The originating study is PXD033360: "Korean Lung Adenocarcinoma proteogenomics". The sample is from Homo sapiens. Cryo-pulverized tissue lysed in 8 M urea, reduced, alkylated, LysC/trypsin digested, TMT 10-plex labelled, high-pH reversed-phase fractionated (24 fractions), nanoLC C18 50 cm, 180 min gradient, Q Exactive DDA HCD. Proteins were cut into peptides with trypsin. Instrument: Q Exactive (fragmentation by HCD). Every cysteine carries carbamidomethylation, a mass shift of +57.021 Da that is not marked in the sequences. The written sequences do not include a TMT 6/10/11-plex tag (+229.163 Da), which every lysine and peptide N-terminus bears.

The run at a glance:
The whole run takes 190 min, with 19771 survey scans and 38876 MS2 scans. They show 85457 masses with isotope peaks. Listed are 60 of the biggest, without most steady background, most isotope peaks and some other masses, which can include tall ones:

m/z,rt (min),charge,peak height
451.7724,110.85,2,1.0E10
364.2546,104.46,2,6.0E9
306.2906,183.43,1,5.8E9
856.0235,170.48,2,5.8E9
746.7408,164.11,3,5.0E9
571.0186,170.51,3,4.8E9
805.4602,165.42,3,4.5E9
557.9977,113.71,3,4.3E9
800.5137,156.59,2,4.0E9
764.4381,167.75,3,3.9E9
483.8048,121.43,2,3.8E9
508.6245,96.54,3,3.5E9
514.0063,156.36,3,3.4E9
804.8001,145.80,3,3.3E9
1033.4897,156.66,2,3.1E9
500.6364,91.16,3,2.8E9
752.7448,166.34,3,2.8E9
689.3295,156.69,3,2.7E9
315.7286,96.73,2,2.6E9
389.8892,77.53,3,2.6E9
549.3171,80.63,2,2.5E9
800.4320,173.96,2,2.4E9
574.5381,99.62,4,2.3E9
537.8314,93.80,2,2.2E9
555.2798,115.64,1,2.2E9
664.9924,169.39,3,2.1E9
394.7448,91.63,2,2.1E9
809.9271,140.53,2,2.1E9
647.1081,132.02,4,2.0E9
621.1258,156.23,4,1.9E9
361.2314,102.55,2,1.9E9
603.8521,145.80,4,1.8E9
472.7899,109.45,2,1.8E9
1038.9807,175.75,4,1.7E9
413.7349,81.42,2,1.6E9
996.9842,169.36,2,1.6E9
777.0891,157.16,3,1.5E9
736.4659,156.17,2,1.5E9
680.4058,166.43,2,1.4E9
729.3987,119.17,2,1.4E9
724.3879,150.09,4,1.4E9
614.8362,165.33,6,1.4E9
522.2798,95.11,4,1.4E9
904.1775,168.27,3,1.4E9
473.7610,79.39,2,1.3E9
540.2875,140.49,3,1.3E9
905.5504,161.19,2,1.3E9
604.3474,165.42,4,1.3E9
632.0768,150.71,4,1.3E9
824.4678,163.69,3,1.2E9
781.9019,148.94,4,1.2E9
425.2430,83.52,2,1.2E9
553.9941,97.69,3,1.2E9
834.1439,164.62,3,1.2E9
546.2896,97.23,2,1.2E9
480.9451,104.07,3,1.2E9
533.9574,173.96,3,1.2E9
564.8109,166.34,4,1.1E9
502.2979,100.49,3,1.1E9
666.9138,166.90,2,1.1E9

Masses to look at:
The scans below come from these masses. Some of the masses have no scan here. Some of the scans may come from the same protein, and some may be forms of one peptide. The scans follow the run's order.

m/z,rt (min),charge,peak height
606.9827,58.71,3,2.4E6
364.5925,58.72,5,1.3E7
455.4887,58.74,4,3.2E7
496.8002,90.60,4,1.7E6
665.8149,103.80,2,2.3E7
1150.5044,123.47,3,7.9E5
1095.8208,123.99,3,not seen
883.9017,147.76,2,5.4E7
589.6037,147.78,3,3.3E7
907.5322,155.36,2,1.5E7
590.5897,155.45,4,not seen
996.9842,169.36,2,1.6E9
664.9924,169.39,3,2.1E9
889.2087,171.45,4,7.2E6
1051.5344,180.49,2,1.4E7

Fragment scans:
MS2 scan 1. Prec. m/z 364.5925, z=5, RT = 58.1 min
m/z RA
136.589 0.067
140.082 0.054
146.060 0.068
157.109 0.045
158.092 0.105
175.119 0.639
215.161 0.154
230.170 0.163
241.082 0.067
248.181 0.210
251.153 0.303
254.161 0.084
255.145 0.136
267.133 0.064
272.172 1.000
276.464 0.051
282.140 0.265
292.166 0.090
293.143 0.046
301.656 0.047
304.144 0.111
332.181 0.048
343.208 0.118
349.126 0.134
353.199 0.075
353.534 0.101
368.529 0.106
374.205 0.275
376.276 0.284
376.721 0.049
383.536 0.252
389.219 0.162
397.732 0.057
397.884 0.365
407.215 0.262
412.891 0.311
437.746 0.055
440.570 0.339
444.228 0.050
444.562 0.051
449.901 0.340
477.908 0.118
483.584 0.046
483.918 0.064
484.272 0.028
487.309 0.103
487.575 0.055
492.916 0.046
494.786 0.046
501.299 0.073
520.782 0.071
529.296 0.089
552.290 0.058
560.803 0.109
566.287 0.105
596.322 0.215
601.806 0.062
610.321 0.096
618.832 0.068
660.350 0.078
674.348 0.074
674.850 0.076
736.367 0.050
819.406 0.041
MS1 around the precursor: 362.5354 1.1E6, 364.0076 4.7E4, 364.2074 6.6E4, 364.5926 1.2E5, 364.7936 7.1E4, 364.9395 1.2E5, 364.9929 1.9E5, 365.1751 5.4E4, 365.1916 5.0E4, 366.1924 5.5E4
Fragment assignments: 272.172 y2; 175.119 y1; 449.901 b9^3; 251.153 b2^2; 407.215 b8^3; 383.536 b7^3; 230.170 intact tag; 389.219 b4-NH3^2; 255.145 y2-NH3; 343.208 y3; 566.287 b7-NH3^2; 158.092 y1-NH3; 610.321 b8^2; 254.161 y2-H2O; 674.850 b9^2+i; 674.348 b9^2; 501.299 b2; 136.589 y2^2; 601.806 b8-NH3^2; 397.732 b4^2; 437.746 b5-NH3^2; 494.786 b6^2; 492.916 b10^3; 157.109 y1-H2O; 484.272 b2-NH3
Proposed peptides:
#1 RDHRPPCAQEAPR - confident, 99%
Protein: Sequestosome-1 (SQSTM1, Q13501)

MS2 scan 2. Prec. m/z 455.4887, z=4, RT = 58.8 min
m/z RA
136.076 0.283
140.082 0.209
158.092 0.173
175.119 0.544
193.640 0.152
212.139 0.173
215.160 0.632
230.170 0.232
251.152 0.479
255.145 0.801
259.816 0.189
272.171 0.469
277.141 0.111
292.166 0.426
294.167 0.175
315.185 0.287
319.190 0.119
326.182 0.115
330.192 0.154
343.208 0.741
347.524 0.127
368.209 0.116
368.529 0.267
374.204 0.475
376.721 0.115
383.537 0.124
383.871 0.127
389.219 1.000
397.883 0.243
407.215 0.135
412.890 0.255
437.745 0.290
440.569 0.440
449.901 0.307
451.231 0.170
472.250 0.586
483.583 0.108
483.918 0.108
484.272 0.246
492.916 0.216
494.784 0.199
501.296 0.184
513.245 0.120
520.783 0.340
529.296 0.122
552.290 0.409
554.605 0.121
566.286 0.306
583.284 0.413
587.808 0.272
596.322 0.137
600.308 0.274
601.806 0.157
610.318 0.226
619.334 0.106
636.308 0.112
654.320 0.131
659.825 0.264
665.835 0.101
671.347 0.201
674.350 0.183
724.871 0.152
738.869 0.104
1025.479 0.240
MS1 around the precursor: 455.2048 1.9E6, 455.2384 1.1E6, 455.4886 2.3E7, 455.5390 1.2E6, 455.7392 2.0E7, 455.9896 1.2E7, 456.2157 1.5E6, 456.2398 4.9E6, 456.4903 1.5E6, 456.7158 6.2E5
The same neutral mass as scan 1, at another charge. The peaks in common include scan 1's b8^2, b8^3, b9^2, b9^3, b10^3, y1, y2 and y3.
Fragment assignments: 389.219 b4-NH3^2; 255.145 y2-NH3; 343.208 y3; 472.250 y4; 175.119 y1; 251.152 b2^2; 272.171 y2; 583.284 y5-NH3; 449.901 b9^3; 566.286 b7-NH3^2; 437.745 b5-NH3^2; 600.308 y5; 659.825 y11^2; 484.272 b2-NH3; 1025.479 y9; 230.170 intact tag; 610.318 b8^2; 492.916 b10^3; 671.347 y6; 494.784 b6^2; 501.296 b2; 674.350 b9^2; 294.167 HR internal; 158.092 y1-NH3; 451.231 precursor-NH3^4; 601.806 b8-NH3^2; 330.192 b6^3; 193.640 b1^2; 407.215 b8^3; 654.320 y6-NH3; 383.871 b7^3+i; 383.537 b7^3; 513.245 y9^2; 326.182 y3-NH3; 738.869 b10^2; 665.835 b9-NH3^2
Proposed peptides:
#1 RDHRPPCAQEAPR - confident, 99%
Protein: Sequestosome-1 (SQSTM1, Q13501)

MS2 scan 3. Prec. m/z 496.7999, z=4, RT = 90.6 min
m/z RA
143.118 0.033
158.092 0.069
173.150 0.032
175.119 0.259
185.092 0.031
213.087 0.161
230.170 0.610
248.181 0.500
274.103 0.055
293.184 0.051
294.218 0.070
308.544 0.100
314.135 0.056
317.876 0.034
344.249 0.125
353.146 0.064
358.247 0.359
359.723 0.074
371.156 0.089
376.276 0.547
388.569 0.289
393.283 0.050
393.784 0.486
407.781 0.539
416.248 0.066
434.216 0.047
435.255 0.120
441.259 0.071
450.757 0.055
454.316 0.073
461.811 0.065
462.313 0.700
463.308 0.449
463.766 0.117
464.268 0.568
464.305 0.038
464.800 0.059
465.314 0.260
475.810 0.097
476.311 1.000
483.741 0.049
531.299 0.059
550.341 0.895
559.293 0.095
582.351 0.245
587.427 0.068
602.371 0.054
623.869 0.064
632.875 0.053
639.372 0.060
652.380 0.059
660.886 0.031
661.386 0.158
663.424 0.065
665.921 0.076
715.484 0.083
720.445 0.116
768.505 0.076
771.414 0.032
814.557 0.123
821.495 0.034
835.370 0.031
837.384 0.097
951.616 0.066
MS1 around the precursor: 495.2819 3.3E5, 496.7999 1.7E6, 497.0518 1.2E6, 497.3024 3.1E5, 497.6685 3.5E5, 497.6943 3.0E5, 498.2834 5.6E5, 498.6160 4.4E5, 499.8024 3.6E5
Fragment assignments: 476.311 b4^2; 550.341 y3; 230.170 intact tag; 376.276 y1; 407.781 b3^2; 463.308 y2; 358.247 b2^2; 388.569 b6^3; 582.351 b6^2; 213.087 PD internal; 661.386 b8^2; 814.557 b3; 720.445 y5; 371.156 PDTG internal; 715.484 b2; 441.259 b8^3; 294.218 b1^2; 587.427 b1; 951.616 b4; 663.424 y4; 623.869 b7-H2O^2; 652.380 b8-H2O^2; 314.135 PDT internal; 274.103 DTG internal; 632.875 b7^2; 317.876 b4^3; 821.495 y6; 185.092 PD-CO internal
Proposed peptides:
#1 KQVHPDTGISSK - confident, 99%
Protein: Histone H2B type 1-J (H2BC11, P06899) (or a close relative)

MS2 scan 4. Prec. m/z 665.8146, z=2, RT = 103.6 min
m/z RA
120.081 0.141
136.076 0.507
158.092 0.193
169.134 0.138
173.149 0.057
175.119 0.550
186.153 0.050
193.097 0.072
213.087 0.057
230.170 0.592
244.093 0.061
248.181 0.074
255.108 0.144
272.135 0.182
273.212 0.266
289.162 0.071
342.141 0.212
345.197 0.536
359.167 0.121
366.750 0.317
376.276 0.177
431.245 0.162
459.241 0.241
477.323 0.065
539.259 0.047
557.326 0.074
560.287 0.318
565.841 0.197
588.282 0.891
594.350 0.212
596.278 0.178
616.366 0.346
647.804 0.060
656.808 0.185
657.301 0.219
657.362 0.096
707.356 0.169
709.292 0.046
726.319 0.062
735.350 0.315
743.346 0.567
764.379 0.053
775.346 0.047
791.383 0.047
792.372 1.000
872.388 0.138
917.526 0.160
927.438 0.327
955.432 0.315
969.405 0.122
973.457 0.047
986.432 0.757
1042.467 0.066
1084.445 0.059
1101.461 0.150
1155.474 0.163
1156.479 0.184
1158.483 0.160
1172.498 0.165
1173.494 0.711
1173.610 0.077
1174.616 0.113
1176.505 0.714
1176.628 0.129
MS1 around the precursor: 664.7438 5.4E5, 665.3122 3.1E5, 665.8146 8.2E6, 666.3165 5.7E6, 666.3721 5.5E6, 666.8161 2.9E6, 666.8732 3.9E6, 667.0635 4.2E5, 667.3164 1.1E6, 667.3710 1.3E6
Fragment assignments: 792.372 b5; 588.282 b3; 986.432 y8; 230.170 intact tag; 743.346 y6; 175.119 y1; 345.197 b1; 136.076 imm(Y); 927.438 a6; 560.287 a3; 955.432 b6; 735.350 b4; 459.241 b2; 657.301 precursor-NH3^2; 158.092 y1-NH3; 656.808 precursor-H2O^2; 272.135 y2-NH3; 596.278 y5; 707.356 a4; 431.245 a2; 120.081 imm(F); 872.388 y7; 969.405 y8-NH3; 359.167 y3-NH3; 289.162 y2; 1042.467 b7; 726.319 y6-NH3; 244.093 NE internal; 764.379 a5; 539.259 y4; 775.346 b5-NH3
Proposed peptides:
#1 DNEFGYSNR - confident, 99%
Protein: Glyceraldehyde-3-phosphate dehydrogenase (GAPDH, P04406)

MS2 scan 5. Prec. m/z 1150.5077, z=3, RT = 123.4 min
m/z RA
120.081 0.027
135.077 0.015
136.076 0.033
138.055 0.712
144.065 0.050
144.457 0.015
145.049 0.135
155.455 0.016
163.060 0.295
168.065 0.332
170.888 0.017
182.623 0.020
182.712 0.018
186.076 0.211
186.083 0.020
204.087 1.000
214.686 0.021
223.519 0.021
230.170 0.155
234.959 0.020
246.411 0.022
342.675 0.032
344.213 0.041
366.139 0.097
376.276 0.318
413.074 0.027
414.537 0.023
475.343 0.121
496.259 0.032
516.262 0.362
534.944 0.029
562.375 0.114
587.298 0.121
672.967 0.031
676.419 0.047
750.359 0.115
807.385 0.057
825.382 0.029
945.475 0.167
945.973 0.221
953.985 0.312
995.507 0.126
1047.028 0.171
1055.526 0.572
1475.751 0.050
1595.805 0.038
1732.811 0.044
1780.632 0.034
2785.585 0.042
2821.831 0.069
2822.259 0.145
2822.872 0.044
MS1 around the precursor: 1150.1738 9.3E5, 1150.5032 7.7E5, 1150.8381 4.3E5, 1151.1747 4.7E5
Fragment assignments: 204.087 HexNAc; 138.055 HexNAc fragment; 1055.526 Y1^2; 516.262 b3; 168.065 HexNAc-2H2O; 376.276 y1; 953.985 Y0^2; 186.076 HexNAc-H2O; 230.170 intact tag; 587.298 b4; 475.343 y2; 750.359 b5; 562.375 y3; 366.139 HexHexNAc; 807.385 b6; 144.065 HexNAc fragment; 676.419 y4; 344.213 b1; 136.076 imm(Y); 120.081 imm(F)
Proposed peptides:
#1 NGDAYGFYN(+1540.53)NSVK with an M+2 precursor - probable, 90%
Protein: Phospholipase B-like 1 (PLBD1, Q6P4A8)

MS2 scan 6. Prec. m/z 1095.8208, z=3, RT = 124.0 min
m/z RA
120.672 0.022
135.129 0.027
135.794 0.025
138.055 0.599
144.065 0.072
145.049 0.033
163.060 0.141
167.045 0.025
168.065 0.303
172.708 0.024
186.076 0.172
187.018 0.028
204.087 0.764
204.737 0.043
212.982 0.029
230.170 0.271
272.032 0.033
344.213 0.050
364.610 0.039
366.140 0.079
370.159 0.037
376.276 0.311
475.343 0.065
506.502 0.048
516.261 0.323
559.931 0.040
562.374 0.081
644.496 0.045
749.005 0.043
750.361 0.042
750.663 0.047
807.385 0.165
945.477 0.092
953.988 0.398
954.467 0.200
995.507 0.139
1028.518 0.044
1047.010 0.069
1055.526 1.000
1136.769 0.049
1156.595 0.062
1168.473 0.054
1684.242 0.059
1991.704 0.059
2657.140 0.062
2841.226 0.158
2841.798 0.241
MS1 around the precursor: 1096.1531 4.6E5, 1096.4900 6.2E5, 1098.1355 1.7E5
Fragment assignments: 1055.526 Y1^2; 204.087 HexNAc; 138.055 HexNAc fragment; 953.988 Y0^2; 516.261 b3; 376.276 y1; 168.065 HexNAc-2H2O; 230.170 intact tag; 186.076 HexNAc-H2O; 807.385 b6; 562.374 y3; 366.140 HexHexNAc; 144.065 HexNAc fragment; 475.343 y2; 344.213 b1; 750.361 b5
Proposed peptides:
#1 NGDAYGFYN(+1378.48)NSVK - probable, 90%
Protein: Phospholipase B-like 1 (PLBD1, Q6P4A8)

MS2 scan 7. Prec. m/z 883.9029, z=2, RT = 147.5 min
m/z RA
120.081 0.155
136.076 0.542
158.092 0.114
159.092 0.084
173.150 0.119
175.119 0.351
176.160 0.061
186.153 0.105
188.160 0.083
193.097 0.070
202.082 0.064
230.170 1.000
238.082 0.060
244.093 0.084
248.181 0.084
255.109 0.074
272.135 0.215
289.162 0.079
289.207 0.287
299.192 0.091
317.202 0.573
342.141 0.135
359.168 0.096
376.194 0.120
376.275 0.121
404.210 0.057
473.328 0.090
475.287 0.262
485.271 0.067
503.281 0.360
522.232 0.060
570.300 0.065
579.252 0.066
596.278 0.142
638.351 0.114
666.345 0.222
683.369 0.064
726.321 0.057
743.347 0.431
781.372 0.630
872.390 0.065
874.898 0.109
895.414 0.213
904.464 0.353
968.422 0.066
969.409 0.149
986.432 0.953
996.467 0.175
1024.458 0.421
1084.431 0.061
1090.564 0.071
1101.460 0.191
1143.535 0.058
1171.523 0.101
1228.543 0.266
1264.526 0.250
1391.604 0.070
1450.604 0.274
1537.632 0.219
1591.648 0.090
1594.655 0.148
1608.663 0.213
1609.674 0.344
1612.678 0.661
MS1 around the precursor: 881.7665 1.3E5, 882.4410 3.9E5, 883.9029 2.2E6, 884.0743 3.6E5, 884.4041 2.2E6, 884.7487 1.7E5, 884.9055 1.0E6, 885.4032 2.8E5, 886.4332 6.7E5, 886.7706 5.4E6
Relative to scan 4, the neutral mass is about 436.18 Da heavier. Recurring here: scan 4's y1, y2, y5, y6, y7 and y8. Moved by the same mass: that scan's b1 to 781.372 (b4 here), b2 to 895.414 (b5 here), b3 to 1024.458 (b6 here), b4 to 1171.523 (b7 here), b5 to 1228.543 (b8 here).
Fragment assignments: 230.170 intact tag; 986.432 y8; 781.372 b4; 317.202 b1; 136.076 imm(Y); 743.347 y6; 1024.458 b6; 503.281 b2; 175.119 y1; 289.207 a1; 1450.604 y11; 1228.543 b8; 475.287 a2; 1264.526 y10; 666.345 b3; 272.135 y2-NH3; 895.414 b5; 1101.460 y9; 996.467 a6; 120.081 imm(F); 969.409 y8-NH3; 596.278 y5; 376.194 y3; 158.092 y1-NH3; 638.351 a3; 874.898 precursor-H2O^2; 1171.523 b7; 359.168 y3-NH3; 244.093 NE internal; 159.092 imm(W); 289.162 y2; 1391.604 b9; 485.271 b2-H2O; 968.422 y8-H2O; 579.252 y5-NH3; 872.390 y7; 202.082 SN internal; 1084.431 y9-NH3; 522.232 y4-NH3; 1143.535 a7; 726.321 y6-NH3
Proposed peptides:
#1 SWYDNEFGYSNR - confident, 99%
Protein: Glyceraldehyde-3-phosphate dehydrogenase (GAPDH, P04406)

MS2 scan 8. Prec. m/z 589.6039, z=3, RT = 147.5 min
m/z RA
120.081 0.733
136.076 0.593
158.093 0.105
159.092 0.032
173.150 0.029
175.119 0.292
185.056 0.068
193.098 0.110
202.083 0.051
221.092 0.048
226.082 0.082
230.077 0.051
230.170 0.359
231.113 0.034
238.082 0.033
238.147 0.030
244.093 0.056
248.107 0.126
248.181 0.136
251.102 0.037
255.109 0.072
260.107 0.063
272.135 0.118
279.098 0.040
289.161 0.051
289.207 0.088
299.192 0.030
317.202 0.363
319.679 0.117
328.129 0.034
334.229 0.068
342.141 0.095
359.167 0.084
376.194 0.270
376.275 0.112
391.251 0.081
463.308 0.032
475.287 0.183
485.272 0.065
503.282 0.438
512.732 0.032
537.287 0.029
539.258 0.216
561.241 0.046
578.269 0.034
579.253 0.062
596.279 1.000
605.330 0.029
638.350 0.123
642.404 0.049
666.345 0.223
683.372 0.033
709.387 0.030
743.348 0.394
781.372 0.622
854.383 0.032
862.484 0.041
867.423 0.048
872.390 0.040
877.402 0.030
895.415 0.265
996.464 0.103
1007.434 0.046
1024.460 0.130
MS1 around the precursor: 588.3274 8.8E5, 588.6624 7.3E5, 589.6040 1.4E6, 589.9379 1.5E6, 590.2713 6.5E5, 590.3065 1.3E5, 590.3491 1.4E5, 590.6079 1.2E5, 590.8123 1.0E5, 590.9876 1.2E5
The same neutral mass as scan 7, at another charge and at about the same time. Shared peaks include that scan's b5, b6, y1, y2, y3, y5, y6 and y7.
Fragment assignments: 596.279 y5; 120.081 imm(F); 781.372 b4; 136.076 imm(Y); 503.282 b2; 743.348 y6; 317.202 b1; 230.170 intact tag; 175.119 y1; 376.194 y3; 895.415 b5; 666.345 b3; 539.258 y4; 475.287 a2; 1024.460 b6; 638.350 a3; 272.135 y2-NH3; 193.098 GY-CO internal; 158.093 y1-NH3; 996.464 a6; 289.207 a1; 359.167 y3-NH3; 226.082 NE-H2O internal; 485.272 b2-H2O; 579.253 y5-NH3; 244.093 NE internal; 202.083 SN internal; 289.161 y2; 230.077 DN internal; 867.423 a5; 221.092 GY internal; 1007.434 b6-NH3; 279.098 YD internal; 872.390 y7; 251.102 YS internal; 578.269 y5-H2O; 159.092 imm(W); 854.383 y7-H2O; 877.402 b5-H2O
Proposed peptides:
#1 SWYDNEFGYSNR - confident, 99%
Protein: Glyceraldehyde-3-phosphate dehydrogenase (GAPDH, P04406)

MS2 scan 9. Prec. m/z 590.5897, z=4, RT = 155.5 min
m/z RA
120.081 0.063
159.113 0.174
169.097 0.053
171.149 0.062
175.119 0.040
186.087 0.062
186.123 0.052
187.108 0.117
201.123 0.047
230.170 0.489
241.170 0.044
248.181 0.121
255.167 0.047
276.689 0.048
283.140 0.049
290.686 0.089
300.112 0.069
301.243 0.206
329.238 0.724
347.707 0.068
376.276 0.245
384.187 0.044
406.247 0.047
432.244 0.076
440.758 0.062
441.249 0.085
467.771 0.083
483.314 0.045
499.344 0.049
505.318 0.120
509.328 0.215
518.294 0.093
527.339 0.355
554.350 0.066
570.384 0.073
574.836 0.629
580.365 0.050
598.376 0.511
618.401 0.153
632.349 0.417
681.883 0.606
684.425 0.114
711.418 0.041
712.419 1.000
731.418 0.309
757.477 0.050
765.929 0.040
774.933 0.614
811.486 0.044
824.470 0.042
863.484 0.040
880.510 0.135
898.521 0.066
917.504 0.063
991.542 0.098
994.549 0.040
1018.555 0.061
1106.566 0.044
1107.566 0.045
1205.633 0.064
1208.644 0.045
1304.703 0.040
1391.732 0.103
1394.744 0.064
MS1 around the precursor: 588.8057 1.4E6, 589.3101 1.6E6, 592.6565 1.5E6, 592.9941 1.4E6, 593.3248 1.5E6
Fragment assignments: 712.419 b5; 329.238 b1; 574.836 y7^2; 774.933 y11^2; 681.883 y9^2; 598.376 b4; 230.170 intact tag; 632.349 y8^2; 527.339 b3; 731.418 y10^2; 376.276 y1; 509.328 b3-H2O; 301.243 a1; 159.113 VS-CO internal; 618.401 y3; 880.510 b7-H2O; 505.318 y2; 187.108 VS internal; 684.425 a5; 518.294 y6^2; 467.771 y5^2; 570.384 a4; 898.521 b7; 917.504 y5-NH3; 186.087 AN internal; 1018.555 y6-NH3; 169.097 VS-H2O internal; 757.477 y4-NH3; 580.365 b4-H2O; 499.344 a3; 811.486 b6; 384.187 PTAN internal; 824.470 y12^2; 765.929 y11-H2O^2
Proposed peptides:
#1 VPTANVSVVDLTCRLEK - confident, 99%
Protein: Glyceraldehyde-3-phosphate dehydrogenase (GAPDH, P04406)

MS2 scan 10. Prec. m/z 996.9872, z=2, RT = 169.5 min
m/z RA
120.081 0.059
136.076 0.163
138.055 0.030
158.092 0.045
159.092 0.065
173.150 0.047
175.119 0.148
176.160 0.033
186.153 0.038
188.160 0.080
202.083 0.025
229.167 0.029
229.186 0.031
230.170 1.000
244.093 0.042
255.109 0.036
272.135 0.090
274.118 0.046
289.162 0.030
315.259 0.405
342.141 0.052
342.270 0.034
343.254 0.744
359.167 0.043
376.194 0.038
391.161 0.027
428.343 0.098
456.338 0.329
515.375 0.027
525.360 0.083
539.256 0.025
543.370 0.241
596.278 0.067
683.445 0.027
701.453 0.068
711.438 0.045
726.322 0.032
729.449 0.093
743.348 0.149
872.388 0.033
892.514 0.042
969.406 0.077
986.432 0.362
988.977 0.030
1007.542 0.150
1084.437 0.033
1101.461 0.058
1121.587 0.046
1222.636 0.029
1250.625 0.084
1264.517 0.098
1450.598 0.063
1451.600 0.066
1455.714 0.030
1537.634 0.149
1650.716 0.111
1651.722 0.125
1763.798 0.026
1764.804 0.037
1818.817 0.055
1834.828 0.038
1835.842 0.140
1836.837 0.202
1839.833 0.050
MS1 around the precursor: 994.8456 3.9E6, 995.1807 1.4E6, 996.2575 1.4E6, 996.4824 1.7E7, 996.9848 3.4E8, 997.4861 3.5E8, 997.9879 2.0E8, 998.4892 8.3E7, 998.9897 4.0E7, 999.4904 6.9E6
Against scan 7, this peptide measures about 226.17 Da heavier. Recurring here: that scan's y3, y5, y6, y7, y8, y9, y10 and y11. Shifted by that mass: that scan's b1 to 543.370 (b3 here), b2 to 729.449 (b4 here), b3 to 892.514 (b5 here), b4 to 1007.542 (b6 here), b5 to 1121.587 (b7 here).
Fragment assignments: 230.170 intact tag; 343.254 b1; 315.259 a1; 986.432 y8; 456.338 b2; 543.370 b3; 136.076 imm(Y); 1007.542 b6; 743.348 y6; 1537.634 y12; 175.119 y1; 1651.722 y13+i; 1650.716 y13; 428.343 a2; 1264.517 y10; 729.449 b4; 272.135 y2-NH3; 1250.625 b8; 525.360 b3-H2O; 969.406 y8-NH3; 701.453 a4; 596.278 y5; 1451.600 y11+i; 159.092 imm(W); 1450.598 y11; 120.081 imm(F); 1101.461 y9; 274.118 SW internal; 1121.587 b7; 158.092 y1-NH3; 711.438 b4-H2O; 359.167 y3-NH3; 244.093 NE internal; 892.514 b5; 376.194 y3; 872.388 y7; 1084.437 y9-NH3; 726.322 y6-NH3; 289.162 y2; 1222.636 a8; 515.375 a3; 391.161 NEF internal; 539.256 y4; 202.083 SN internal
Proposed peptides:
#1 LISWYDNEFGYSNR - confident, 99%
Protein: Glyceraldehyde-3-phosphate dehydrogenase (GAPDH, P04406)

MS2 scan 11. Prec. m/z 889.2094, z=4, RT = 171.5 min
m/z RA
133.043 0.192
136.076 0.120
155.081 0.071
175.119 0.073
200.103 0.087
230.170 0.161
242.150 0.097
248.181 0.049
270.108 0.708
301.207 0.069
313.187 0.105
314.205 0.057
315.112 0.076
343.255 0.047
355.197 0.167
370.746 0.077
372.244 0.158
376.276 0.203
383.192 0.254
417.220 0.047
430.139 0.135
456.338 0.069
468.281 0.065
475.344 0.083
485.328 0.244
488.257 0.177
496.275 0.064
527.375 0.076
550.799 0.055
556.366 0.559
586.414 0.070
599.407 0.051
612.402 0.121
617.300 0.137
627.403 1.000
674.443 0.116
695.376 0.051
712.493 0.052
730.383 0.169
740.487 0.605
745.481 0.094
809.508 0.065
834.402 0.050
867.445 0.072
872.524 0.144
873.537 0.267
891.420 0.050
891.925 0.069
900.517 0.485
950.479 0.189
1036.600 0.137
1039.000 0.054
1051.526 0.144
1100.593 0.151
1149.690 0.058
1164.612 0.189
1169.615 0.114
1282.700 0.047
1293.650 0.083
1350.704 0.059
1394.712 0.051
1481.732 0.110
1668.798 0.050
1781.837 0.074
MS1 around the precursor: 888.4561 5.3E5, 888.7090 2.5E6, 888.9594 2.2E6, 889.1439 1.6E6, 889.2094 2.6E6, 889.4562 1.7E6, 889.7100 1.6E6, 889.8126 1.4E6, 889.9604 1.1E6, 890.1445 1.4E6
Fragment assignments: 627.403 b5; 270.108 PGD internal; 740.487 b6; 556.366 b4; 900.517 b7; 383.192 PGDL internal; 485.328 b3; 133.043 imm(C(cam)); 950.479 y8-H2O; 1164.612 y10-CH4SO; 488.257 y4; 730.383 y6; 230.170 intact tag; 372.244 b2; 872.524 a7; 1051.526 y9-CH4SO; 617.300 y5; 430.139 CPGD internal; 1169.615 b10; 1481.732 y13-CH4SO; 313.187 IQA internal; 242.150 IQ internal; 200.103 QA internal; 1293.650 y11-CH4SO; 315.112 CPG internal; 1781.837 y16-CH4SO; 175.119 y1; 867.445 y7; 155.081 PG internal; 301.207 b1; 496.275 PGDLI internal; 712.493 a6; 599.407 a5; 417.220 y3; 1282.700 b11
Proposed peptides:
#1 AALAALCPGDLIQAINGESTELM(+15.99)THLEAQNR with an M+1 precursor - probable, 85%
#2 AALAALCPGDLIQAIN(+0.98)GESTELM(+15.99)THLEAQNR - unlikely, 10%
Protein: PDZ and LIM domain protein 4 (PDLIM4, P50479)

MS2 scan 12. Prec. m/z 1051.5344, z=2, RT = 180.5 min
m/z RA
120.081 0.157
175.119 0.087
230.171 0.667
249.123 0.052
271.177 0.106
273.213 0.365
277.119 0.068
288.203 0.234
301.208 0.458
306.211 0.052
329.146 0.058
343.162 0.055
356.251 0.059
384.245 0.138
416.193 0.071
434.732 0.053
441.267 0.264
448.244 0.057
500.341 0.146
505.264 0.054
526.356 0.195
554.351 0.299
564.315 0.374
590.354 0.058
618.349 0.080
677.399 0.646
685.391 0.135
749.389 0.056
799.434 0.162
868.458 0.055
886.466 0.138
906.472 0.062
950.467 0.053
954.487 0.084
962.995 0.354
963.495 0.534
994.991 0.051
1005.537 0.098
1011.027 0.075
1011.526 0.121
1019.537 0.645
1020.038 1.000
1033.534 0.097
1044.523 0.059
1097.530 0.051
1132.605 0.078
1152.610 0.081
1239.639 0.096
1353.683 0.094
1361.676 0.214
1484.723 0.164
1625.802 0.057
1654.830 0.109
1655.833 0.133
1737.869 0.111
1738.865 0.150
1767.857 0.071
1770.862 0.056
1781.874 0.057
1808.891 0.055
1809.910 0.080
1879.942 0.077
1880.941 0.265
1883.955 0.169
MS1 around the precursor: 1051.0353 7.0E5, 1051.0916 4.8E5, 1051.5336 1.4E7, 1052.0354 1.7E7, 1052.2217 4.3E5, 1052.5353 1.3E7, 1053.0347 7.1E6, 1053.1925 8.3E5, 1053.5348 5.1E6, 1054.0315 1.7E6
Fragment assignments: 1020.038 precursor-CH4SO^2+i; 230.171 intact tag; 677.399 y5; 1019.537 precursor-CH4SO^2; 301.208 b1; 564.315 y4; 273.213 a1; 554.351 b4-CH4SO; 441.267 b3-CH4SO; 288.203 y2; 1361.676 b11-CH4SO; 1484.723 y12; 799.434 b6-CH4SO; 120.081 imm(F); 1738.865 y15-CH4SO+i; 886.466 b7-CH4SO; 384.245 b2-CH4SO; 685.391 b5-CH4SO; 1655.833 y14+i; 1737.869 y15-CH4SO; 1654.830 y14; 271.177 y2-NH3; 1005.537 y8; 1033.534 b8-CH4SO; 1239.639 y10; 1353.683 y11; 1152.610 y9; 618.349 b4; 1132.605 b9-CH4SO; 906.472 y7; 329.146 VND internal; 590.354 a4; 448.244 b2; 749.389 b5; 343.162 NDI internal; 505.264 b3; 950.467 b7; 1097.530 b8
Proposed peptides:
#1 AM(+15.99)GIMNSFVNDIFERI - confident, 99%
Protein: Histone H2B type 1-J (H2BC11, P06899) (or a close relative)

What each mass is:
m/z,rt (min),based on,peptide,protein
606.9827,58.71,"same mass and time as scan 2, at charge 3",RDHRPPCAQEAPR,SQSTM1
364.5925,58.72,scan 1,RDHRPPCAQEAPR,SQSTM1
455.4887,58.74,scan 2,RDHRPPCAQEAPR,SQSTM1
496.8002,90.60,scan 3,KQVHPDTGISSK,H2BC11 (or a close relative)
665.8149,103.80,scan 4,DNEFGYSNR,GAPDH
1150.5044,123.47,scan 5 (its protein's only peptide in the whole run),NGDAYGFYN(+1540.53)NSVK with an M+2 precursor,PLBD1 (rests on one peptide)
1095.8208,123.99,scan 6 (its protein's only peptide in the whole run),NGDAYGFYN(+1378.48)NSVK,PLBD1 (rests on one peptide)
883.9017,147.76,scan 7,SWYDNEFGYSNR,GAPDH
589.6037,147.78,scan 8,SWYDNEFGYSNR,GAPDH
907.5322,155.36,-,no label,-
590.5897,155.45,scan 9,VPTANVSVVDLTCRLEK,GAPDH
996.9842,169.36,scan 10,LISWYDNEFGYSNR,GAPDH
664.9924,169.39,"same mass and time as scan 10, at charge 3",LISWYDNEFGYSNR,GAPDH
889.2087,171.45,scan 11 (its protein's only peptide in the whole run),AALAALCPGDLIQAINGESTELM(+15.99)THLEAQNR with an M+1 precursor,PDLIM4 (rests on one peptide)
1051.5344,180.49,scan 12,AM(+15.99)GIMNSFVNDIFERI,H2BC11 (or a close relative)

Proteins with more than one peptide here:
- Scans 3 and 12: 2 peptides of Histone H2B type 1-J (H2BC11, P06899). These scans cover residues 47-74 of its 126 residues. Each could also come from a close relative.
- Scans 4, 7, 8, 9 and 10: 4 peptides of Glyceraldehyde-3-phosphate dehydrogenase (GAPDH, P04406). These scans cover residues 235-251 and 310-323 of its 335 residues.